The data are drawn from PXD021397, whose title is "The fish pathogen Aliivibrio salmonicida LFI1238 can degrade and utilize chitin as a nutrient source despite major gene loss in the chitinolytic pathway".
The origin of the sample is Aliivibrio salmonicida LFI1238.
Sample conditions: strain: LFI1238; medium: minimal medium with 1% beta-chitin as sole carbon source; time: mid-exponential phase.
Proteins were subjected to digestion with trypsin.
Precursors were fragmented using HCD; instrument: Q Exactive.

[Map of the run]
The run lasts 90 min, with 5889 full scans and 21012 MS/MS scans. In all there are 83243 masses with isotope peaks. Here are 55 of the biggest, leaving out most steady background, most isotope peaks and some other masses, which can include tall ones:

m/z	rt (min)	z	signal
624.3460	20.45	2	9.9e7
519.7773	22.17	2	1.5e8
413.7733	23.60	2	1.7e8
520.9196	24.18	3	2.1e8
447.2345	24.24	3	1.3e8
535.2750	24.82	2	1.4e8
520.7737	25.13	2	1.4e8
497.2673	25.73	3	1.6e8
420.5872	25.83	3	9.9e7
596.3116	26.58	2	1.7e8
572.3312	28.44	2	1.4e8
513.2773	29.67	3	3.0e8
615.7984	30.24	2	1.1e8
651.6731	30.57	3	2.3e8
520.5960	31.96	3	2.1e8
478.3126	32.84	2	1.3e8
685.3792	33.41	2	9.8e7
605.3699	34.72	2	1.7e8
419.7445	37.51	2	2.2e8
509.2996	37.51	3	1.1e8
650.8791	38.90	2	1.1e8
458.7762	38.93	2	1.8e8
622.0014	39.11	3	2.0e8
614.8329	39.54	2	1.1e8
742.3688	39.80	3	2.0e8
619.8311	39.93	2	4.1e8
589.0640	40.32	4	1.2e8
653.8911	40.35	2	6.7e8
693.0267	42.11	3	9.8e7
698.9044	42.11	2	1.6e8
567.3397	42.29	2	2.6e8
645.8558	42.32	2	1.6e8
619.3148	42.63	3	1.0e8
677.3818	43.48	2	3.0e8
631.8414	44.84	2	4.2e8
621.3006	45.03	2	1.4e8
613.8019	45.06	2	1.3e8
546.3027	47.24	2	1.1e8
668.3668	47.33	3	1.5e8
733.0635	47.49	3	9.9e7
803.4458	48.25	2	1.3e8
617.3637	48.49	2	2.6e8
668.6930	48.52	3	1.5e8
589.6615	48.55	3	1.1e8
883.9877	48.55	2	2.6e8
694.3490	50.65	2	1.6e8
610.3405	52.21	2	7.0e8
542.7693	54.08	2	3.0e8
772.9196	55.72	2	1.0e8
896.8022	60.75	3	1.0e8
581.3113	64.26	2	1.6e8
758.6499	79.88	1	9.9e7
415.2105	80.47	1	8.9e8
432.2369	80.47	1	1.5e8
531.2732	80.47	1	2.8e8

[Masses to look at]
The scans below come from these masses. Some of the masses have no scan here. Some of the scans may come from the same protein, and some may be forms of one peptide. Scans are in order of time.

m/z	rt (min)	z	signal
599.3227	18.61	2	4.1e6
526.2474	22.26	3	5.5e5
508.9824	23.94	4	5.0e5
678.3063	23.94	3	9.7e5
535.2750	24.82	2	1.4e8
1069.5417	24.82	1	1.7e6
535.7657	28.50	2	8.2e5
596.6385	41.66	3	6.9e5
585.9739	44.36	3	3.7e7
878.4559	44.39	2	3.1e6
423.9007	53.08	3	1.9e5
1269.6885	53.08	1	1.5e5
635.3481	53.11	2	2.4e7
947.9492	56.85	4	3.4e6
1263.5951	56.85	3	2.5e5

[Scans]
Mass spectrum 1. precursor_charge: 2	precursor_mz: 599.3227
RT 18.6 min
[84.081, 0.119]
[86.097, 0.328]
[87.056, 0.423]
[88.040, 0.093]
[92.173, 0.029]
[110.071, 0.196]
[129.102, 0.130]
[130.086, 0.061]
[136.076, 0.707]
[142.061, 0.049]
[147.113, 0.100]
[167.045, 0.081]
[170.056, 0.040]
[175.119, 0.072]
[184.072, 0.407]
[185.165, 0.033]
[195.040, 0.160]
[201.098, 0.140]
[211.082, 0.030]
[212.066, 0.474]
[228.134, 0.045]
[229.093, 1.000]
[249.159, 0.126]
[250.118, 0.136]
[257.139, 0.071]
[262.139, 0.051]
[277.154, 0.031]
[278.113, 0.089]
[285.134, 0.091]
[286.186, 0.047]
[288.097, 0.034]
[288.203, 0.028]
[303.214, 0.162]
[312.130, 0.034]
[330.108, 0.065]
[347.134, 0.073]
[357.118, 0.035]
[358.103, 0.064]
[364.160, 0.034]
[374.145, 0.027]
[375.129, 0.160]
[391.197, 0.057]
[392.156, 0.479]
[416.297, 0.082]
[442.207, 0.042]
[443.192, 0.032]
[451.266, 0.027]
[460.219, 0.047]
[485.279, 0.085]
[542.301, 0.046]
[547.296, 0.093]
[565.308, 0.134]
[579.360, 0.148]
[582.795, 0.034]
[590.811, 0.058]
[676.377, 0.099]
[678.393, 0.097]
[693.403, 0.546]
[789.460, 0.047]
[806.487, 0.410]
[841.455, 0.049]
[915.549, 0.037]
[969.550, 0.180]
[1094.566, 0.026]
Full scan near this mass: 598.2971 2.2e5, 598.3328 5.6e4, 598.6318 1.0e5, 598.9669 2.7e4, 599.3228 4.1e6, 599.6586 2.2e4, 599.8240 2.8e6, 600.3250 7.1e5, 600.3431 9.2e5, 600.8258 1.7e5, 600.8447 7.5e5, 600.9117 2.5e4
Top hit: NNYINYIRK
ID confidence: secure, 99%
From: Exported protein, putative phage protein (VSAL_I1922, B6EGM7)
Peak labels:
[84.081, 0.119] [Imm-K-NH3]
[86.097, 0.328] [Imm-L/I]
[87.056, 0.423] [a1]
[88.040, 0.093] [none]
[92.173, 0.029] [none]
[110.071, 0.196] [none]
[129.102, 0.130] [y1-H2O]
[130.086, 0.061] [y1-NH3]
[136.076, 0.707] [Imm-Y]
[142.061, 0.049] [none]
[147.113, 0.100] [y1]
[167.045, 0.081] [none]
[170.056, 0.040] [none]
[175.119, 0.072] [none]
[184.072, 0.407] [none]
[185.165, 0.033] [none]
[195.040, 0.160] [none]
[201.098, 0.140] [a2]
[211.082, 0.030] [b2-H2O]
[212.066, 0.474] [b2-NH3]
[228.134, 0.045] [int IN]
[229.093, 1.000] [b2]
[249.159, 0.126] [int YI-CO]
[250.118, 0.136] [int NY-CO]
[257.139, 0.071] [none]
[262.139, 0.051] [none]
[277.154, 0.031] [int YI]
[278.113, 0.089] [int NY]
[285.134, 0.091] [none]
[286.186, 0.047] [y2-NH3]
[288.097, 0.034] [none]
[288.203, 0.028] [none]
[303.214, 0.162] [y2]
[312.130, 0.034] [none]
[330.108, 0.065] [none]
[347.134, 0.073] [none]
[357.118, 0.035] [none]
[358.103, 0.064] [none]
[364.160, 0.034] [a3]
[374.145, 0.027] [b3-H2O]
[375.129, 0.160] [b3-NH3]
[391.197, 0.057] [int NYI]
[392.156, 0.479] [b3]
[416.297, 0.082] [y3]
[442.207, 0.042] [none]
[443.192, 0.032] [none]
[451.266, 0.027] [none]
[460.219, 0.047] [none]
[485.279, 0.085] [y7^2+]
[542.301, 0.046] [y8^2+]
[547.296, 0.093] [int NYIR]
[565.308, 0.134] [none]
[579.360, 0.148] [y4]
[582.795, 0.034] [none]
[590.811, 0.058] [parent-NH3^2+]
[676.377, 0.099] [y5-NH3]
[678.393, 0.097] [none]
[693.403, 0.546] [y5]
[789.460, 0.047] [y6-NH3]
[806.487, 0.410] [y6]
[841.455, 0.049] [none]
[915.549, 0.037] [none]
[969.550, 0.180] [y7]
[1094.566, 0.026] [none]

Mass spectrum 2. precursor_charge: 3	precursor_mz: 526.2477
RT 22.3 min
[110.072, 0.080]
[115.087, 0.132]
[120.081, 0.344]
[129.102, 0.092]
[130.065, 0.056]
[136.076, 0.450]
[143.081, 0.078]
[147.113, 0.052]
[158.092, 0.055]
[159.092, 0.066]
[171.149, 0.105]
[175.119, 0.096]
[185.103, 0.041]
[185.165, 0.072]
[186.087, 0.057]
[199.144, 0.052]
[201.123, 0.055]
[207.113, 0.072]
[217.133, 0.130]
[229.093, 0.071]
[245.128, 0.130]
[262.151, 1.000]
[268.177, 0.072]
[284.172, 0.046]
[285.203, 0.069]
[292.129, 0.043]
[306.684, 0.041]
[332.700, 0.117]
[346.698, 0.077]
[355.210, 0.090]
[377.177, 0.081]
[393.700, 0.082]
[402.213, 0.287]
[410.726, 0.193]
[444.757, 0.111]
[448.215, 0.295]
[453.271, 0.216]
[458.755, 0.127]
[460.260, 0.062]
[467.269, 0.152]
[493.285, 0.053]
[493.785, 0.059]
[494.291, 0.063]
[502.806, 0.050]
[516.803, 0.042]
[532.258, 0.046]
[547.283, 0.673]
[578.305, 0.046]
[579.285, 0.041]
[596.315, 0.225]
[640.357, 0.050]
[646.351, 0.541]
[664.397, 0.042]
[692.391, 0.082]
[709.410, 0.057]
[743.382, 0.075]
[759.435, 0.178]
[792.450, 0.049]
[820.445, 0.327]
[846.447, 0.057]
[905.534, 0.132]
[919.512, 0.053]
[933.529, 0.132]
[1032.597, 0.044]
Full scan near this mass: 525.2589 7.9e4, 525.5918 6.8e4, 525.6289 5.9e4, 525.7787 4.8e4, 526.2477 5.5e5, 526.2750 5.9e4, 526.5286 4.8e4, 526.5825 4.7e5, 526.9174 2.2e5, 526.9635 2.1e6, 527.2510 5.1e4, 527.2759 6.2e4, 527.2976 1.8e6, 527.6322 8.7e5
Top hit: AANNNWYFPTNHK
ID confidence: favoured, 80%
From: Exported protein, putative phage protein (VSAL_I1922, B6EGM7), if the peptide is right
Peak labels:
[110.072, 0.080] [Imm-H]
[115.087, 0.132] [a2]
[120.081, 0.344] [Imm-F]
[129.102, 0.092] [y1-H2O]
[130.065, 0.056] [none]
[136.076, 0.450] [Imm-Y]
[143.081, 0.078] [b2]
[147.113, 0.052] [y1]
[158.092, 0.055] [none]
[159.092, 0.066] [Imm-W]
[171.149, 0.105] [none]
[175.119, 0.096] [none]
[185.103, 0.041] [none]
[185.165, 0.072] [none]
[186.087, 0.057] [none]
[199.144, 0.052] [none]
[201.123, 0.055] [none]
[207.113, 0.072] [none]
[217.133, 0.130] [none]
[229.093, 0.071] [none]
[245.128, 0.130] [none]
[262.151, 1.000] [none]
[268.177, 0.072] [none]
[284.172, 0.046] [y2]
[285.203, 0.069] [none]
[292.129, 0.043] [none]
[306.684, 0.041] [none]
[332.700, 0.117] [none]
[346.698, 0.077] [none]
[355.210, 0.090] [none]
[377.177, 0.081] [none]
[393.700, 0.082] [none]
[402.213, 0.287] [none]
[410.726, 0.193] [none]
[444.757, 0.111] [none]
[448.215, 0.295] [none]
[453.271, 0.216] [none]
[458.755, 0.127] [none]
[460.260, 0.062] [none]
[467.269, 0.152] [none]
[493.285, 0.053] [none]
[493.785, 0.059] [none]
[494.291, 0.063] [none]
[502.806, 0.050] [none]
[516.803, 0.042] [none]
[532.258, 0.046] [none]
[547.283, 0.673] [none]
[578.305, 0.046] [y5-H2O]
[579.285, 0.041] [y5-NH3]
[596.315, 0.225] [y5]
[640.357, 0.050] [none]
[646.351, 0.541] [none]
[664.397, 0.042] [none]
[692.391, 0.082] [none]
[709.410, 0.057] [none]
[743.382, 0.075] [y6]
[759.435, 0.178] [none]
[792.450, 0.049] [none]
[820.445, 0.327] [none]
[846.447, 0.057] [none]
[905.534, 0.132] [none]
[919.512, 0.053] [none]
[933.529, 0.132] [none]
[1032.597, 0.044] [none]

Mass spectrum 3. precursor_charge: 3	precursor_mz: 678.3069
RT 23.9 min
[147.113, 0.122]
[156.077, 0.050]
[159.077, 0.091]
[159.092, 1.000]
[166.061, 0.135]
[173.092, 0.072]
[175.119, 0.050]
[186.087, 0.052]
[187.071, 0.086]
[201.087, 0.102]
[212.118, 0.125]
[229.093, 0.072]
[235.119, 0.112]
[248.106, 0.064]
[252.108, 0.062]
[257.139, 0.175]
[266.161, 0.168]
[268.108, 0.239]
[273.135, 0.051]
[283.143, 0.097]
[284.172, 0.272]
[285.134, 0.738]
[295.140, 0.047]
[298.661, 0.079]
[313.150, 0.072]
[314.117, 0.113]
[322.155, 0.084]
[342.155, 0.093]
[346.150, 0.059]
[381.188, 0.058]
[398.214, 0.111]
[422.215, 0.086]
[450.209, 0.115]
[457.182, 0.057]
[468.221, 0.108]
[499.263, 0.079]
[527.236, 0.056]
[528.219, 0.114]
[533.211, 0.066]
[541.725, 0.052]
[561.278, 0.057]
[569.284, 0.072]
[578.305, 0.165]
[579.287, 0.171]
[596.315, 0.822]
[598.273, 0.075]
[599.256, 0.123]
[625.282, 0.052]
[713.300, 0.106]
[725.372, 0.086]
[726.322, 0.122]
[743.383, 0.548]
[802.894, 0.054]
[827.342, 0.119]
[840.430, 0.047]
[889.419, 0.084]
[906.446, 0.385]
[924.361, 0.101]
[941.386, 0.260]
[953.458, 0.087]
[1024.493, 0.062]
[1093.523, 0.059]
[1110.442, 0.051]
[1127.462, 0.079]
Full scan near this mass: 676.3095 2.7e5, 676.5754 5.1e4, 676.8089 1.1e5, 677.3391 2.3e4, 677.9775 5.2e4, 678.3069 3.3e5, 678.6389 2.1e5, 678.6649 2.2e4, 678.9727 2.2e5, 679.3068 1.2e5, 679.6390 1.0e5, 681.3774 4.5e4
Top hit: FHGN[Deamidated]AANNNWYFPTNHK
ID confidence: probable, 90%
Lower-ranked matches: FHGNAAN[Deamidated]NNWYFPTNHK (outside chance, 5%)
Too few site-determining ions to place the modification firmly.
From: Exported protein, putative phage protein (VSAL_I1922, B6EGM7)
Peak labels, assuming the first:
[147.113, 0.122] [y1]
[156.077, 0.050] [none]
[159.077, 0.091] [int N[Deamidated]A-CO]
[159.092, 1.000] [Imm-W]
[166.061, 0.135] [none]
[173.092, 0.072] [none]
[175.119, 0.050] [none]
[186.087, 0.052] [int AN]
[187.071, 0.086] [int N[Deamidated]A]
[201.087, 0.102] [none]
[212.118, 0.125] [none]
[229.093, 0.072] [b4^2+]
[235.119, 0.112] [none]
[248.106, 0.064] [none]
[252.108, 0.062] [int NH]
[257.139, 0.175] [a2]
[266.161, 0.168] [y2-H2O]
[268.108, 0.239] [none]
[273.135, 0.051] [none]
[283.143, 0.097] [none]
[284.172, 0.272] [y2]
[285.134, 0.738] [b2]
[295.140, 0.047] [int PTN-H2O]
[298.661, 0.079] [y5^2+]
[313.150, 0.072] [int PTN]
[314.117, 0.113] [none]
[322.155, 0.084] [none]
[342.155, 0.093] [b3]
[346.150, 0.059] [none]
[381.188, 0.058] [y3-NH3]
[398.214, 0.111] [y3]
[422.215, 0.086] [none]
[450.209, 0.115] [int PTNH]
[457.182, 0.057] [b4]
[468.221, 0.108] [none]
[499.263, 0.079] [y4]
[527.236, 0.056] [none]
[528.219, 0.114] [b5]
[533.211, 0.066] [none]
[541.725, 0.052] [none]
[561.278, 0.057] [none]
[569.284, 0.072] [none]
[578.305, 0.165] [y5-H2O]
[579.287, 0.171] [y5-NH3]
[596.315, 0.822] [y5]
[598.273, 0.075] [none]
[599.256, 0.123] [b6]
[625.282, 0.052] [none]
[713.300, 0.106] [b7]
[725.372, 0.086] [y6-H2O]
[726.322, 0.122] [none]
[743.383, 0.548] [y6]
[802.894, 0.054] [none]
[827.342, 0.119] [b8]
[840.430, 0.047] [none]
[889.419, 0.084] [y7-NH3]
[906.446, 0.385] [y7]
[924.361, 0.101] [b9-NH3]
[941.386, 0.260] [b9]
[953.458, 0.087] [none]
[1024.493, 0.062] [none]
[1093.523, 0.059] [none]
[1110.442, 0.051] [b10-NH3]
[1127.462, 0.079] [b10]

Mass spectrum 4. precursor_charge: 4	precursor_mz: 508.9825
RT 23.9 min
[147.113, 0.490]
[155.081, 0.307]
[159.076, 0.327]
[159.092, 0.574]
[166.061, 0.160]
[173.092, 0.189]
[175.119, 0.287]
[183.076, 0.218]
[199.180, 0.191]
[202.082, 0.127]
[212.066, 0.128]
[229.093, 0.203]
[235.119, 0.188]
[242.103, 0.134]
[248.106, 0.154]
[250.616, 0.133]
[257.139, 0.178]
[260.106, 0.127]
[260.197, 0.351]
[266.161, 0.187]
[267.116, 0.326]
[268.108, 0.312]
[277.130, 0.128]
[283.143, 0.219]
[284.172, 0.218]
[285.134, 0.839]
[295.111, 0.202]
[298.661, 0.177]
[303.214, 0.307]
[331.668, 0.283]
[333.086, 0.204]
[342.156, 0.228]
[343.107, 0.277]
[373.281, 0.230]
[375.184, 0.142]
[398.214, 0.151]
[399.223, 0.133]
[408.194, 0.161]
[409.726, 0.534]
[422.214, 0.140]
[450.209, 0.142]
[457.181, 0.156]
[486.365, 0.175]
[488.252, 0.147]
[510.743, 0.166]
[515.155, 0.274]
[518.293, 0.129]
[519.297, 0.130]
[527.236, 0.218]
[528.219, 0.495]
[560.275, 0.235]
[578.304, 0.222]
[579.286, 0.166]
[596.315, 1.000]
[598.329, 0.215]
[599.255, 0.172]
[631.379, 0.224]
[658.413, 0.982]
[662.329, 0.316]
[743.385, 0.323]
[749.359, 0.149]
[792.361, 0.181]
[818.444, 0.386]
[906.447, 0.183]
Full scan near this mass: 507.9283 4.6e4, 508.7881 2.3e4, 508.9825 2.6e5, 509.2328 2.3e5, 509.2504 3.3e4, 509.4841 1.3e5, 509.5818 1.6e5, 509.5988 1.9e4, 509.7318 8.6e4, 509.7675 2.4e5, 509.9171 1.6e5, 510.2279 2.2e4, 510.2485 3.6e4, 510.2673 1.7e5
Same neutral mass as scan 3, in a different charge state and at about the same time. Recurring here: scan 3's b6, y1, y2, y3, y5, y5^2+, y6 and y7.
Top hit: FHGN[Deamidated]AANNNWYFPTNHK
ID confidence: probable, 95%
From: Exported protein, putative phage protein (VSAL_I1922, B6EGM7)
Peak labels:
[147.113, 0.490] [y1]
[155.081, 0.307] [none]
[159.076, 0.327] [none]
[159.092, 0.574] [Imm-W]
[166.061, 0.160] [none]
[173.092, 0.189] [none]
[175.119, 0.287] [none]
[183.076, 0.218] [none]
[199.180, 0.191] [none]
[202.082, 0.127] [none]
[212.066, 0.128] [none]
[229.093, 0.203] [b4^2+]
[235.119, 0.188] [none]
[242.103, 0.134] [none]
[248.106, 0.154] [none]
[250.616, 0.133] [none]
[257.139, 0.178] [a2]
[260.106, 0.127] [none]
[260.197, 0.351] [none]
[266.161, 0.187] [y2-H2O]
[267.116, 0.326] [none]
[268.108, 0.312] [none]
[277.130, 0.128] [none]
[283.143, 0.219] [none]
[284.172, 0.218] [y2]
[285.134, 0.839] [b2]
[295.111, 0.202] [none]
[298.661, 0.177] [y5^2+]
[303.214, 0.307] [none]
[331.668, 0.283] [none]
[333.086, 0.204] [none]
[342.156, 0.228] [b3]
[343.107, 0.277] [none]
[373.281, 0.230] [none]
[375.184, 0.142] [none]
[398.214, 0.151] [y3]
[399.223, 0.133] [none]
[408.194, 0.161] [int YFP]
[409.726, 0.534] [none]
[422.214, 0.140] [none]
[450.209, 0.142] [int PTNH]
[457.181, 0.156] [b4]
[486.365, 0.175] [none]
[488.252, 0.147] [none]
[510.743, 0.166] [none]
[515.155, 0.274] [none]
[518.293, 0.129] [none]
[519.297, 0.130] [none]
[527.236, 0.218] [none]
[528.219, 0.495] [b5]
[560.275, 0.235] [none]
[578.304, 0.222] [y5-H2O]
[579.286, 0.166] [y5-NH3]
[596.315, 1.000] [y5]
[598.329, 0.215] [none]
[599.255, 0.172] [b6]
[631.379, 0.224] [none]
[658.413, 0.982] [none]
[662.329, 0.316] [none]
[743.385, 0.323] [y6]
[749.359, 0.149] [none]
[792.361, 0.181] [none]
[818.444, 0.386] [none]
[906.447, 0.183] [y7]

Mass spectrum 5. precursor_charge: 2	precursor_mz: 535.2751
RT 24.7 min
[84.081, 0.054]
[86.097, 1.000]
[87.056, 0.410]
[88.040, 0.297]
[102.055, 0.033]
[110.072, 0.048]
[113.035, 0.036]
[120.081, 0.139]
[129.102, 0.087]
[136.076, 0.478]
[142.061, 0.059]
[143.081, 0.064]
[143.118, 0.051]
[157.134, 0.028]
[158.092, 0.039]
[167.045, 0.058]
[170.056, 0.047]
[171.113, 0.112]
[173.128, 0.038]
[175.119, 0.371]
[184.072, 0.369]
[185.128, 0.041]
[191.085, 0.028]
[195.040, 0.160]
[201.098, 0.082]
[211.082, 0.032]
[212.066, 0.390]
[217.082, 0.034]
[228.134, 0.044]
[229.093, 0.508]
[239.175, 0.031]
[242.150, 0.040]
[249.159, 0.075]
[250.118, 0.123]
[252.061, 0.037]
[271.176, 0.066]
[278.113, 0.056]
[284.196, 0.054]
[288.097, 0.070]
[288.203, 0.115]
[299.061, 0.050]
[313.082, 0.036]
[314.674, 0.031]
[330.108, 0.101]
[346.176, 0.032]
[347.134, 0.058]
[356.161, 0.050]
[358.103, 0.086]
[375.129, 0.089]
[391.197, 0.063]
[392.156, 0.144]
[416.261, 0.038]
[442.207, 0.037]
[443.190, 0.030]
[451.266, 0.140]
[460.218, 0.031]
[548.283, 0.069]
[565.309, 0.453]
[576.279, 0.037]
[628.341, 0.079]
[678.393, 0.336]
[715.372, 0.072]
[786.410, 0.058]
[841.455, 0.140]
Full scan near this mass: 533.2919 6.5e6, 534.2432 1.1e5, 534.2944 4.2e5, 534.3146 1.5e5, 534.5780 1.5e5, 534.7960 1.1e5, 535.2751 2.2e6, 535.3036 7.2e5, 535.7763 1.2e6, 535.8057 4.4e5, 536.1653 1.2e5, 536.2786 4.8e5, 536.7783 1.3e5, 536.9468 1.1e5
Against scan 1, the neutral mass is about 128.10 Da lighter. The peaks in common include that scan's b2 and b3. Moved by the same mass: that scan's y2 to 175.12 (y1 here), y3 to 288.20 (y2 here), y4 to 451.27 (y3 here), y5 to 565.31 (y4 here), y6 to 678.39 (y5 here).
Top hit: NNYINYIR
ID confidence: secure, 99%
From: Exported protein, putative phage protein (VSAL_I1922, B6EGM7)
Peak labels:
[84.081, 0.054] [none]
[86.097, 1.000] [Imm-L/I]
[87.056, 0.410] [a1]
[88.040, 0.297] [none]
[102.055, 0.033] [none]
[110.072, 0.048] [none]
[113.035, 0.036] [none]
[120.081, 0.139] [none]
[129.102, 0.087] [none]
[136.076, 0.478] [Imm-Y]
[142.061, 0.059] [none]
[143.081, 0.064] [none]
[143.118, 0.051] [none]
[157.134, 0.028] [none]
[158.092, 0.039] [y1-NH3]
[167.045, 0.058] [none]
[170.056, 0.047] [none]
[171.113, 0.112] [none]
[173.128, 0.038] [none]
[175.119, 0.371] [y1]
[184.072, 0.369] [none]
[185.128, 0.041] [none]
[191.085, 0.028] [none]
[195.040, 0.160] [none]
[201.098, 0.082] [a2]
[211.082, 0.032] [b2-H2O]
[212.066, 0.390] [b2-NH3]
[217.082, 0.034] [none]
[228.134, 0.044] [int IN]
[229.093, 0.508] [b2]
[239.175, 0.031] [none]
[242.150, 0.040] [none]
[249.159, 0.075] [none]
[250.118, 0.123] [int NY-CO]
[252.061, 0.037] [none]
[271.176, 0.066] [y2-NH3]
[278.113, 0.056] [int NY]
[284.196, 0.054] [none]
[288.097, 0.070] [none]
[288.203, 0.115] [y2]
[299.061, 0.050] [none]
[313.082, 0.036] [none]
[314.674, 0.031] [none]
[330.108, 0.101] [none]
[346.176, 0.032] [none]
[347.134, 0.058] [none]
[356.161, 0.050] [none]
[358.103, 0.086] [none]
[375.129, 0.089] [b3-NH3]
[391.197, 0.063] [int NYI]
[392.156, 0.144] [b3]
[416.261, 0.038] [none]
[442.207, 0.037] [none]
[443.190, 0.030] [none]
[451.266, 0.140] [y3]
[460.218, 0.031] [none]
[548.283, 0.069] [y4-NH3]
[565.309, 0.453] [y4]
[576.279, 0.037] [none]
[628.341, 0.079] [none]
[678.393, 0.336] [y5]
[715.372, 0.072] [none]
[786.410, 0.058] [none]
[841.455, 0.140] [y6]

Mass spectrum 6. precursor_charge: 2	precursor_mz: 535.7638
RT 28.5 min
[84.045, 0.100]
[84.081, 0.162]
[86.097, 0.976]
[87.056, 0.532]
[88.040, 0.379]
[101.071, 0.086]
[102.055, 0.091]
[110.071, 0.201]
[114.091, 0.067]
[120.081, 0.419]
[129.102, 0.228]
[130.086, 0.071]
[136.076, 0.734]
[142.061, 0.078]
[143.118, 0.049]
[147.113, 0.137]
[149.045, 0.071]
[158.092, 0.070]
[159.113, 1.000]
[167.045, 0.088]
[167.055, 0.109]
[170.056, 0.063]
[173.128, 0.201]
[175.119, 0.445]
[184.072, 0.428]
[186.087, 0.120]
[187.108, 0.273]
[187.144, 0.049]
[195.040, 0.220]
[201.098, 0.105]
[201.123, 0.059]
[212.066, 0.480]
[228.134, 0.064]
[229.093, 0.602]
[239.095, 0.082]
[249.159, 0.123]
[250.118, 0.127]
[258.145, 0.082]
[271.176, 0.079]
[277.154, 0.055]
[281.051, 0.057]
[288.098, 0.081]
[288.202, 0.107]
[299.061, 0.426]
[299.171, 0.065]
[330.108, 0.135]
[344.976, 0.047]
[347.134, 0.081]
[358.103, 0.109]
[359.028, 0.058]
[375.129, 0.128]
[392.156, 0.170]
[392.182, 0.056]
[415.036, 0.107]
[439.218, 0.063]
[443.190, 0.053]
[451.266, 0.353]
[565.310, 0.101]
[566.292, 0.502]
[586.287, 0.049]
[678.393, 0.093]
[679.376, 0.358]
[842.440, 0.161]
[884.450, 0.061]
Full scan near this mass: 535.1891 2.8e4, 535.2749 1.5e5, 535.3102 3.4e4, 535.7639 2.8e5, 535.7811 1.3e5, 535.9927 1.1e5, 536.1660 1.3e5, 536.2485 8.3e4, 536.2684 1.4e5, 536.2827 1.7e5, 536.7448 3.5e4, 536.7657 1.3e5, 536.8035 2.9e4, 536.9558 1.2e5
Against scan 5, this peptide measures about 0.98 Da heavier. The peaks in common include that scan's b2, b3, y1, y2 and y3. Moved by the same mass: scan 5's y4 to 566.29, y5 to 679.38, y6 to 842.44.
Top hit: NNYIN[Deamidated]YIR
ID confidence: probable, 90%
From: Exported protein, putative phage protein (VSAL_I1922, B6EGM7)
Peak labels:
[84.045, 0.100] [none]
[84.081, 0.162] [none]
[86.097, 0.976] [Imm-L/I]
[87.056, 0.532] [a1]
[88.040, 0.379] [none]
[101.071, 0.086] [none]
[102.055, 0.091] [none]
[110.071, 0.201] [none]
[114.091, 0.067] [none]
[120.081, 0.419] [none]
[129.102, 0.228] [none]
[130.086, 0.071] [none]
[136.076, 0.734] [Imm-Y]
[142.061, 0.078] [none]
[143.118, 0.049] [none]
[147.113, 0.137] [none]
[149.045, 0.071] [none]
[158.092, 0.070] [y1-NH3]
[159.113, 1.000] [none]
[167.045, 0.088] [none]
[167.055, 0.109] [none]
[170.056, 0.063] [none]
[173.128, 0.201] [none]
[175.119, 0.445] [y1]
[184.072, 0.428] [none]
[186.087, 0.120] [none]
[187.108, 0.273] [none]
[187.144, 0.049] [none]
[195.040, 0.220] [none]
[201.098, 0.105] [a2]
[201.123, 0.059] [none]
[212.066, 0.480] [b2-NH3]
[228.134, 0.064] [none]
[229.093, 0.602] [b2]
[239.095, 0.082] [none]
[249.159, 0.123] [int YI-CO]
[250.118, 0.127] [none]
[258.145, 0.082] [none]
[271.176, 0.079] [y2-NH3]
[277.154, 0.055] [int YI]
[281.051, 0.057] [none]
[288.098, 0.081] [none]
[288.202, 0.107] [y2]
[299.061, 0.426] [none]
[299.171, 0.065] [none]
[330.108, 0.135] [none]
[344.976, 0.047] [none]
[347.134, 0.081] [none]
[358.103, 0.109] [none]
[359.028, 0.058] [none]
[375.129, 0.128] [b3-NH3]
[392.156, 0.170] [b3]
[392.182, 0.056] [int YIN[Deamidated]]
[415.036, 0.107] [none]
[439.218, 0.063] [none]
[443.190, 0.053] [none]
[451.266, 0.353] [y3]
[565.310, 0.101] [none]
[566.292, 0.502] [y4]
[586.287, 0.049] [none]
[678.393, 0.093] [none]
[679.376, 0.358] [y5]
[842.440, 0.161] [y6]
[884.450, 0.061] [none]

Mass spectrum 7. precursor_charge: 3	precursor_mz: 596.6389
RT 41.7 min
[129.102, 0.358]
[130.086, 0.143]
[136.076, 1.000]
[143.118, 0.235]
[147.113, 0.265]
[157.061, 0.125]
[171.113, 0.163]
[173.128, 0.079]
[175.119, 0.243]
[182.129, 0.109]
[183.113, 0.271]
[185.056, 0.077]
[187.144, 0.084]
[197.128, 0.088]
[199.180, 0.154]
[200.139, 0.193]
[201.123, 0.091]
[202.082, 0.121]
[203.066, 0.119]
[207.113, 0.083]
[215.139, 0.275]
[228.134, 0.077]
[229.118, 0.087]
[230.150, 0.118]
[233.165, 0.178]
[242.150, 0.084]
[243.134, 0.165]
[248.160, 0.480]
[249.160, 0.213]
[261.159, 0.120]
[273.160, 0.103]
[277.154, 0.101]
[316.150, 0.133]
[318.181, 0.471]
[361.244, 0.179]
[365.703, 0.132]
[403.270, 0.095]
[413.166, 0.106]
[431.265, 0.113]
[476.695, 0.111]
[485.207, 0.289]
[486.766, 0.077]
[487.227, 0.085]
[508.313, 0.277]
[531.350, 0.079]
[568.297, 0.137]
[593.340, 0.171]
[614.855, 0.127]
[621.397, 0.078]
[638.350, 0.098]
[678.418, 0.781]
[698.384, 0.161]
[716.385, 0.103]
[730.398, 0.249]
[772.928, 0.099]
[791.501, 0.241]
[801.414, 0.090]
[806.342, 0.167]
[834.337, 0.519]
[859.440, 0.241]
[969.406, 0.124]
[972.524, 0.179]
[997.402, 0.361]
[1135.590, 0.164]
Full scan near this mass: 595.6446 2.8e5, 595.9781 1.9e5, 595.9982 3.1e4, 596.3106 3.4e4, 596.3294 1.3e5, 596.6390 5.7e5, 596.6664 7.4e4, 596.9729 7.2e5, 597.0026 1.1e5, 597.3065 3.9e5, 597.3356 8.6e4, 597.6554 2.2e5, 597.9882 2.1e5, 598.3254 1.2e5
Top hit: SNERW[Dioxidation]EYLGIFITK
ID confidence: probable, 85%
From: Exported protein, putative phage protein (VSAL_I1922, B6EGM7)
Peak labels:
[129.102, 0.358] [y1-H2O]
[130.086, 0.143] [y1-NH3]
[136.076, 1.000] [Imm-Y]
[143.118, 0.235] [none]
[147.113, 0.265] [y1]
[157.061, 0.125] [none]
[171.113, 0.163] [none]
[173.128, 0.079] [none]
[175.119, 0.243] [none]
[182.129, 0.109] [none]
[183.113, 0.271] [none]
[185.056, 0.077] [b2-NH3]
[187.144, 0.084] [none]
[197.128, 0.088] [none]
[199.180, 0.154] [none]
[200.139, 0.193] [none]
[201.123, 0.091] [none]
[202.082, 0.121] [b2]
[203.066, 0.119] [none]
[207.113, 0.083] [none]
[215.139, 0.275] [none]
[228.134, 0.077] [none]
[229.118, 0.087] [none]
[230.150, 0.118] [y2-H2O]
[233.165, 0.178] [none]
[242.150, 0.084] [none]
[243.134, 0.165] [none]
[248.160, 0.480] [y2]
[249.160, 0.213] [none]
[261.159, 0.120] [none]
[273.160, 0.103] [none]
[277.154, 0.101] [none]
[316.150, 0.133] [none]
[318.181, 0.471] [int GIF]
[361.244, 0.179] [y3]
[365.703, 0.132] [none]
[403.270, 0.095] [none]
[413.166, 0.106] [none]
[431.265, 0.113] [int LGIF]
[476.695, 0.111] [none]
[485.207, 0.289] [none]
[486.766, 0.077] [none]
[487.227, 0.085] [b4]
[508.313, 0.277] [y4]
[531.350, 0.079] [none]
[568.297, 0.137] [none]
[593.340, 0.171] [none]
[614.855, 0.127] [none]
[621.397, 0.078] [y5]
[638.350, 0.098] [none]
[678.418, 0.781] [y6]
[698.384, 0.161] [none]
[716.385, 0.103] [none]
[730.398, 0.249] [none]
[772.928, 0.099] [none]
[791.501, 0.241] [y7]
[801.414, 0.090] [none]
[806.342, 0.167] [a6]
[834.337, 0.519] [b6]
[859.440, 0.241] [none]
[969.406, 0.124] [a7]
[972.524, 0.179] [none]
[997.402, 0.361] [b7]
[1135.590, 0.164] [none]

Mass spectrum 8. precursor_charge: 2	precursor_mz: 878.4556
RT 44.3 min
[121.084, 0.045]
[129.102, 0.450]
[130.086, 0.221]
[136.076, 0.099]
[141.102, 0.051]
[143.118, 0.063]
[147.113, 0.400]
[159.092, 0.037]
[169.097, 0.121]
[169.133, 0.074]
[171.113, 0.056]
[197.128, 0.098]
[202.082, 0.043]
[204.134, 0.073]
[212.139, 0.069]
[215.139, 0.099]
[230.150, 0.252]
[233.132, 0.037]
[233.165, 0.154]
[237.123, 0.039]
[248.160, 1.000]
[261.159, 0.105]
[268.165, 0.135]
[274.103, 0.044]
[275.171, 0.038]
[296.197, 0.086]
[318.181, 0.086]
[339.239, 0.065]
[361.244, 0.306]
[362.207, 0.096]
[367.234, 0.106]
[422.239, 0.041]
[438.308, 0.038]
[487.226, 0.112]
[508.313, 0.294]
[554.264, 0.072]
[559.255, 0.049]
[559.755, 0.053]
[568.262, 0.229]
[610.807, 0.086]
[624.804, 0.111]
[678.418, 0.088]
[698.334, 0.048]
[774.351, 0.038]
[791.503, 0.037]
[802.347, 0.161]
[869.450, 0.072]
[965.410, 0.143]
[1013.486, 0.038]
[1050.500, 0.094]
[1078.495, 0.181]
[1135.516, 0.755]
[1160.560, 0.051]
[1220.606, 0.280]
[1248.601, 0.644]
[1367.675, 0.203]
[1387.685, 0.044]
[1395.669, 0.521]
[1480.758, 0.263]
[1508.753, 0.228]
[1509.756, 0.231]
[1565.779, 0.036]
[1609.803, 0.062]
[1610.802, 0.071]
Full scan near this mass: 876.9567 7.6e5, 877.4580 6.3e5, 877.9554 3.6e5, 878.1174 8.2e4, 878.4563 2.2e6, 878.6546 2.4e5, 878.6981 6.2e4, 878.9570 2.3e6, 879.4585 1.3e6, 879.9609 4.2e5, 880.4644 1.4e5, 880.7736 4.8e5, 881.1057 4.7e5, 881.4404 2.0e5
Against scan 7, the neutral mass is about 32.00 Da lighter. Recurring here: scan 7's b2, b4, y1, y2, y3, y4, y6 and y7. Shifted by that mass: that scan's b6 to 802.35, b7 to 965.41.
Top hit: SNERWEYLGIFITK
ID confidence: secure, 99%
From: Exported protein, putative phage protein (VSAL_I1922, B6EGM7)
Peak labels:
[121.084, 0.045] [none]
[129.102, 0.450] [y1-H2O]
[130.086, 0.221] [y1-NH3]
[136.076, 0.099] [Imm-Y]
[141.102, 0.051] [none]
[143.118, 0.063] [int LG-CO]
[147.113, 0.400] [y1]
[159.092, 0.037] [Imm-W]
[169.097, 0.121] [none]
[169.133, 0.074] [none]
[171.113, 0.056] [int LG]
[197.128, 0.098] [int IT-H2O]
[202.082, 0.043] [b2]
[204.134, 0.073] [none]
[212.139, 0.069] [none]
[215.139, 0.099] [int IT]
[230.150, 0.252] [y2-H2O]
[233.132, 0.037] [none]
[233.165, 0.154] [int IF-CO]
[237.123, 0.039] [none]
[248.160, 1.000] [y2]
[261.159, 0.105] [int IF]
[268.165, 0.135] [none]
[274.103, 0.044] [none]
[275.171, 0.038] [none]
[296.197, 0.086] [none]
[318.181, 0.086] [int GIF]
[339.239, 0.065] [none]
[361.244, 0.306] [y3]
[362.207, 0.096] [int FIT]
[367.234, 0.106] [none]
[422.239, 0.041] [none]
[438.308, 0.038] [none]
[487.226, 0.112] [b4]
[508.313, 0.294] [y4]
[554.264, 0.072] [none]
[559.255, 0.049] [b9-H2O^2+]
[559.755, 0.053] [b9-H2O^2+ iso1]
[568.262, 0.229] [b9^2+]
[610.807, 0.086] [none]
[624.804, 0.111] [b10^2+]
[678.418, 0.088] [y6]
[698.334, 0.048] [b11^2+]
[774.351, 0.038] [a6]
[791.503, 0.037] [y7]
[802.347, 0.161] [b6]
[869.450, 0.072] [parent-H2O^2+]
[965.410, 0.143] [b7]
[1013.486, 0.038] [none]
[1050.500, 0.094] [a8]
[1078.495, 0.181] [b8]
[1135.516, 0.755] [b9]
[1160.560, 0.051] [none]
[1220.606, 0.280] [a10]
[1248.601, 0.644] [b10]
[1367.675, 0.203] [a11]
[1387.685, 0.044] [none]
[1395.669, 0.521] [b11]
[1480.758, 0.263] [a12]
[1508.753, 0.228] [b12]
[1509.756, 0.231] [b12 iso1]
[1565.779, 0.036] [none]
[1609.803, 0.062] [b13]
[1610.802, 0.071] [b13 iso1]
Likely co-fragmented peptide: APVVVQFSNGGAGFFAGK, 2+, precursor 876.96. Ions: b2 169.10, y2 204.13, b3 268.17, y3 275.17, b4 367.23, y4 422.24

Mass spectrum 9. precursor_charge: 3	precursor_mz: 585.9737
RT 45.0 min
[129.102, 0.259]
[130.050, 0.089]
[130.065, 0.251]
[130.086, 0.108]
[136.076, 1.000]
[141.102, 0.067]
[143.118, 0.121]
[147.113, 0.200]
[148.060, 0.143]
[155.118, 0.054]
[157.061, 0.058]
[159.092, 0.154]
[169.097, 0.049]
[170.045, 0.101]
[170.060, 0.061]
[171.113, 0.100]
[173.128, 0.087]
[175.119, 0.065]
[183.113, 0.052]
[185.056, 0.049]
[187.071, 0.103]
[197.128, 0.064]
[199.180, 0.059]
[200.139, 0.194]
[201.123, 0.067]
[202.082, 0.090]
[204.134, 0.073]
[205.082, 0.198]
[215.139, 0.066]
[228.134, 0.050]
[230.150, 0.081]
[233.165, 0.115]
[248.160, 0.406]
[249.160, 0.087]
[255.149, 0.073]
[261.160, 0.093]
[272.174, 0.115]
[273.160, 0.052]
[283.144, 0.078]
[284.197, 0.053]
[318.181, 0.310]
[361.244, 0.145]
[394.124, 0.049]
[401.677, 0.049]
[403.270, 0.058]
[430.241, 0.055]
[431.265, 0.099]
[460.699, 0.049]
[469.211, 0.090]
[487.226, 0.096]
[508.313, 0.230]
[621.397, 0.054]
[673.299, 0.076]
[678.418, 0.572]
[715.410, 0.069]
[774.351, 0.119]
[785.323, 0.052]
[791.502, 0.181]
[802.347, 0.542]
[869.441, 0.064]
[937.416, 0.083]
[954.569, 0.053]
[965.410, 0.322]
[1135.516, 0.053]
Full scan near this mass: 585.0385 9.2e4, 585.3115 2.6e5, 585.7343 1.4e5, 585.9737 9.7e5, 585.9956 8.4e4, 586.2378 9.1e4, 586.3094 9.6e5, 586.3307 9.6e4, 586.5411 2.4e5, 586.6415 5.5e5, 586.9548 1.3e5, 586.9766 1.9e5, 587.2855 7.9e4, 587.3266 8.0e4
The same neutral mass as scan 8, at another charge. Recurring here: scan 8's b7, b9, y1, y2, y3, y4, y6 and y7.
Top hit: SNERWEYLGIFITK
ID confidence: secure, 99%
From: Exported protein, putative phage protein (VSAL_I1922, B6EGM7)
Peak labels:
[129.102, 0.259] [y1-H2O]
[130.050, 0.089] [none]
[130.065, 0.251] [none]
[130.086, 0.108] [y1-NH3]
[136.076, 1.000] [Imm-Y]
[141.102, 0.067] [none]
[143.118, 0.121] [int LG-CO]
[147.113, 0.200] [y1]
[148.060, 0.143] [none]
[155.118, 0.054] [none]
[157.061, 0.058] [none]
[159.092, 0.154] [Imm-W]
[169.097, 0.049] [none]
[170.045, 0.101] [none]
[170.060, 0.061] [none]
[171.113, 0.100] [int LG]
[173.128, 0.087] [none]
[175.119, 0.065] [none]
[183.113, 0.052] [none]
[185.056, 0.049] [b2-NH3]
[187.071, 0.103] [none]
[197.128, 0.064] [int IT-H2O]
[199.180, 0.059] [none]
[200.139, 0.194] [none]
[201.123, 0.067] [none]
[202.082, 0.090] [b2]
[204.134, 0.073] [none]
[205.082, 0.198] [none]
[215.139, 0.066] [int IT]
[228.134, 0.050] [none]
[230.150, 0.081] [y2-H2O]
[233.165, 0.115] [int IF-CO]
[248.160, 0.406] [y2]
[249.160, 0.087] [none]
[255.149, 0.073] [none]
[261.160, 0.093] [int IF]
[272.174, 0.115] [none]
[273.160, 0.052] [none]
[283.144, 0.078] [none]
[284.197, 0.053] [int LGI]
[318.181, 0.310] [int GIF]
[361.244, 0.145] [y3]
[394.124, 0.049] [none]
[401.677, 0.049] [b6^2+]
[403.270, 0.058] [none]
[430.241, 0.055] [none]
[431.265, 0.099] [int LGIF]
[460.699, 0.049] [none]
[469.211, 0.090] [b4-H2O]
[487.226, 0.096] [b4]
[508.313, 0.230] [y4]
[621.397, 0.054] [y5]
[673.299, 0.076] [b5]
[678.418, 0.572] [y6]
[715.410, 0.069] [none]
[774.351, 0.119] [a6]
[785.323, 0.052] [b6-NH3]
[791.502, 0.181] [y7]
[802.347, 0.542] [b6]
[869.441, 0.064] [none]
[937.416, 0.083] [a7]
[954.569, 0.053] [y8]
[965.410, 0.322] [b7]
[1135.516, 0.053] [b9]

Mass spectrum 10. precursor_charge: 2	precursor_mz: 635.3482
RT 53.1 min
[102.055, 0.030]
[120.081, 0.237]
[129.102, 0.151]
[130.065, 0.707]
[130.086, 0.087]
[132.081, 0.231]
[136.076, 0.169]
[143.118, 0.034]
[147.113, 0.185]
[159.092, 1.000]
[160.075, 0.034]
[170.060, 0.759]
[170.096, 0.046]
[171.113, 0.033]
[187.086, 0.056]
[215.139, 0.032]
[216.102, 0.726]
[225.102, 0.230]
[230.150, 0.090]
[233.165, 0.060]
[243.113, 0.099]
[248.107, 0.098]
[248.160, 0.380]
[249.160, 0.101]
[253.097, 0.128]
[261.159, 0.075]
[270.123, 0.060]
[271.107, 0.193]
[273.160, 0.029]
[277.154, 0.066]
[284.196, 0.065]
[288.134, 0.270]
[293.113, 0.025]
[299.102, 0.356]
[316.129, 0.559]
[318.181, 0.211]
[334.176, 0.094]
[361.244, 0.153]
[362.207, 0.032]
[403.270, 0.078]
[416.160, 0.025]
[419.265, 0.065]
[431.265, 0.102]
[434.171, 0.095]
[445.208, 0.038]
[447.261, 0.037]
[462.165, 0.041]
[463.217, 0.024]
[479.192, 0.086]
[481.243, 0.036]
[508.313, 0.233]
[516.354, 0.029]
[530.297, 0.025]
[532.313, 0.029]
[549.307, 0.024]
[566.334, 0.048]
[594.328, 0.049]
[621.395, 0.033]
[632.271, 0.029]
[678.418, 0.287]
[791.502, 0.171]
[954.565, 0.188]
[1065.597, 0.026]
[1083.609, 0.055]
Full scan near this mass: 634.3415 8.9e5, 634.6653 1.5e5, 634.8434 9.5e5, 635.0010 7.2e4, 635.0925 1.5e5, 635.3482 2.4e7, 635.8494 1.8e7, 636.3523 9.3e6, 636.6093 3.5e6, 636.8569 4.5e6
Compared with scan 8, this peptide measures about 486.21 Da lighter. The peaks in common include that scan's y1, y2, y3, y4, y6 and y7. Shifted by that mass: scan 8's b6 to 316.13 (b2 here), b7 to 479.19 (b3 here).
Top hit: WEYLGIFITK
ID confidence: secure, 99%
From: Exported protein, putative phage protein (VSAL_I1922, B6EGM7)
Peak labels:
[102.055, 0.030] [Imm-E]
[120.081, 0.237] [Imm-F]
[129.102, 0.151] [y1-H2O]
[130.065, 0.707] [none]
[130.086, 0.087] [y1-NH3]
[132.081, 0.231] [none]
[136.076, 0.169] [Imm-Y]
[143.118, 0.034] [int LG-CO]
[147.113, 0.185] [y1]
[159.092, 1.000] [Imm-W]
[160.075, 0.034] [none]
[170.060, 0.759] [none]
[170.096, 0.046] [none]
[171.113, 0.033] [int LG]
[187.086, 0.056] [none]
[215.139, 0.032] [int IT]
[216.102, 0.726] [none]
[225.102, 0.230] [none]
[230.150, 0.090] [y2-H2O]
[233.165, 0.060] [int IF-CO]
[243.113, 0.099] [none]
[248.107, 0.098] [none]
[248.160, 0.380] [y2]
[249.160, 0.101] [int YL-CO]
[253.097, 0.128] [none]
[261.159, 0.075] [int IF]
[270.123, 0.060] [none]
[271.107, 0.193] [none]
[273.160, 0.029] [none]
[277.154, 0.066] [int YL]
[284.196, 0.065] [int LGI]
[288.134, 0.270] [a2]
[293.113, 0.025] [int EY]
[299.102, 0.356] [none]
[316.129, 0.559] [b2]
[318.181, 0.211] [int GIF]
[334.176, 0.094] [int YLG]
[361.244, 0.153] [y3]
[362.207, 0.032] [int FIT]
[403.270, 0.078] [none]
[416.160, 0.025] [none]
[419.265, 0.065] [none]
[431.265, 0.102] [int LGIF]
[434.171, 0.095] [none]
[445.208, 0.038] [none]
[447.261, 0.037] [int YLGI]
[462.165, 0.041] [none]
[463.217, 0.024] [int EYLG]
[479.192, 0.086] [b3]
[481.243, 0.036] [none]
[508.313, 0.233] [y4]
[516.354, 0.029] [none]
[530.297, 0.025] [none]
[532.313, 0.029] [none]
[549.307, 0.024] [none]
[566.334, 0.048] [none]
[594.328, 0.049] [none]
[621.395, 0.033] [y5]
[632.271, 0.029] [none]
[678.418, 0.287] [y6]
[791.502, 0.171] [y7]
[954.565, 0.188] [y8]
[1065.597, 0.026] [y9-H2O]
[1083.609, 0.055] [y9]

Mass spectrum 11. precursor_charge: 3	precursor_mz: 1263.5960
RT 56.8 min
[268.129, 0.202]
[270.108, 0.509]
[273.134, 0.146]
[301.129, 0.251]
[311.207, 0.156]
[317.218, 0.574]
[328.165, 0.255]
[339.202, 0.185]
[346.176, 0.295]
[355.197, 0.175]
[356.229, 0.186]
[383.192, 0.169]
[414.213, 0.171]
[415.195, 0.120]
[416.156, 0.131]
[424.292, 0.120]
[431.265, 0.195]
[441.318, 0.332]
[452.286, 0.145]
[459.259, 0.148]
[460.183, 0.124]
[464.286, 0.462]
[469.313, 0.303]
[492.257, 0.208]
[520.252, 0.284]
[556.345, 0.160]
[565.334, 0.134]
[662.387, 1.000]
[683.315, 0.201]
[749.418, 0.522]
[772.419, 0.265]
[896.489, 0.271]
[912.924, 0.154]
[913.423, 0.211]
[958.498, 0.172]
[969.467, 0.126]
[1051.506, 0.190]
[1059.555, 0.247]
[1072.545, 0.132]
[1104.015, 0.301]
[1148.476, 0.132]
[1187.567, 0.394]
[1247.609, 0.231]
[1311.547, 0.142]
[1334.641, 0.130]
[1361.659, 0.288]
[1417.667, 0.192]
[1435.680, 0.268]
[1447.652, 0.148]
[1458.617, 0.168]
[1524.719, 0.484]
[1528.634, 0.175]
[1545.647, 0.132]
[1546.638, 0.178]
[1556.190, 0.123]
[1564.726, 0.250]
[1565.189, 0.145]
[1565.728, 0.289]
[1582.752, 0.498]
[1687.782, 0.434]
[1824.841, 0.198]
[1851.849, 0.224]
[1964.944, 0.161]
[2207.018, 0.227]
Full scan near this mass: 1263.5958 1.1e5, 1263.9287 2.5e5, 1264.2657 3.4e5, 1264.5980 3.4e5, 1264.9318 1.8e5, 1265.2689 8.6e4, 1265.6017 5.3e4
Top hit: KLNISSEWNDFTFPGDIHYYNGMYFSPTFIGK
ID confidence: secure, 99%
From: Exported protein, putative phage protein (VSAL_I1922, B6EGM7)
Peak labels:
[268.129, 0.202] [none]
[270.108, 0.509] [int PGD]
[273.134, 0.146] [int WN-CO]
[301.129, 0.251] [int WN]
[311.207, 0.156] [none]
[317.218, 0.574] [y3]
[328.165, 0.255] [int TFP-H2O]
[339.202, 0.185] [b3-NH3]
[346.176, 0.295] [int TFP]
[355.197, 0.175] [none]
[356.229, 0.186] [b3]
[383.192, 0.169] [int PGDI]
[414.213, 0.171] [int IHY]
[415.195, 0.120] [none]
[416.156, 0.131] [int WND]
[424.292, 0.120] [none]
[431.265, 0.195] [none]
[441.318, 0.332] [a4]
[452.286, 0.145] [b4-NH3]
[459.259, 0.148] [int PTFI]
[460.183, 0.124] [none]
[464.286, 0.462] [y4]
[469.313, 0.303] [b4]
[492.257, 0.208] [none]
[520.252, 0.284] [int PGDIH]
[556.345, 0.160] [b5]
[565.334, 0.134] [y5]
[662.387, 1.000] [y6]
[683.315, 0.201] [int PGDIHY]
[749.418, 0.522] [y7]
[772.419, 0.265] [b7]
[896.489, 0.271] [y8]
[912.924, 0.154] [y15^2+]
[913.423, 0.211] [y15^2+ iso1]
[958.498, 0.172] [b8]
[969.467, 0.126] [y16^2+]
[1051.506, 0.190] [b18^2+]
[1059.555, 0.247] [y9]
[1072.545, 0.132] [b9]
[1104.015, 0.301] [y19^2+]
[1148.476, 0.132] [none]
[1187.567, 0.394] [b10]
[1247.609, 0.231] [y11]
[1311.547, 0.142] [none]
[1334.641, 0.130] [b11]
[1361.659, 0.288] [y12]
[1417.667, 0.192] [b12-H2O]
[1435.680, 0.268] [b12]
[1447.652, 0.148] [none]
[1458.617, 0.168] [none]
[1524.719, 0.484] [y13]
[1528.634, 0.175] [none]
[1545.647, 0.132] [none]
[1546.638, 0.178] [none]
[1556.190, 0.123] [none]
[1564.726, 0.250] [none]
[1565.189, 0.145] [y26-NH3^2+]
[1565.728, 0.289] [b13-NH3]
[1582.752, 0.498] [b13]
[1687.782, 0.434] [y14]
[1824.841, 0.198] [y15]
[1851.849, 0.224] [b16]
[1964.944, 0.161] [b17]
[2207.018, 0.227] [y19]

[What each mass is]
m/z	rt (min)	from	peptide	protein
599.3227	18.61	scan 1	NNYINYIRK	Exported protein, putative phage protein (B6EGM7)
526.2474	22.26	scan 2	AANNNWYFPTNHK (uncertain)	Exported protein, putative phage protein (B6EGM7), if the peptide is right
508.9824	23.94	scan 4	FHGN[Deamidated]AANNNWYFPTNHK	Exported protein, putative phage protein (B6EGM7)
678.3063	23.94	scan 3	FHGN[Deamidated]AANNNWYFPTNHK (site uncertain)	Exported protein, putative phage protein (B6EGM7)
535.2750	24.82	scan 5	NNYINYIR	Exported protein, putative phage protein (B6EGM7)
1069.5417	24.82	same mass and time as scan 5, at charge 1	NNYINYIR	Exported protein, putative phage protein (B6EGM7)
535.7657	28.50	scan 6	NNYIN[Deamidated]YIR	Exported protein, putative phage protein (B6EGM7)
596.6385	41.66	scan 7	SNERW[Dioxidation]EYLGIFITK	Exported protein, putative phage protein (B6EGM7)
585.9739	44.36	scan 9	SNERWEYLGIFITK	Exported protein, putative phage protein (B6EGM7)
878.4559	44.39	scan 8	SNERWEYLGIFITK	Exported protein, putative phage protein (B6EGM7)
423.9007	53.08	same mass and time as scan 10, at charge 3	WEYLGIFITK	Exported protein, putative phage protein (B6EGM7)
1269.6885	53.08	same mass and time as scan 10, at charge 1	WEYLGIFITK	Exported protein, putative phage protein (B6EGM7)
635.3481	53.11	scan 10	WEYLGIFITK	Exported protein, putative phage protein (B6EGM7)
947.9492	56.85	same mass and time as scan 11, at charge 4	KLNISSEWNDFTFPGDIHYYNGMYFSPTFIGK	Exported protein, putative phage protein (B6EGM7)
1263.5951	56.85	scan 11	KLNISSEWNDFTFPGDIHYYNGMYFSPTFIGK	Exported protein, putative phage protein (B6EGM7)

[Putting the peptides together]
- Scans 1, 3, 4, 5, 6, 7, 8, 9, 10 and 11: 6 peptides of Exported protein, putative phage protein (VSAL_I1922, B6EGM7). These scans cover residues 440-510 of its 741 residues. Scan 2 may belong here too.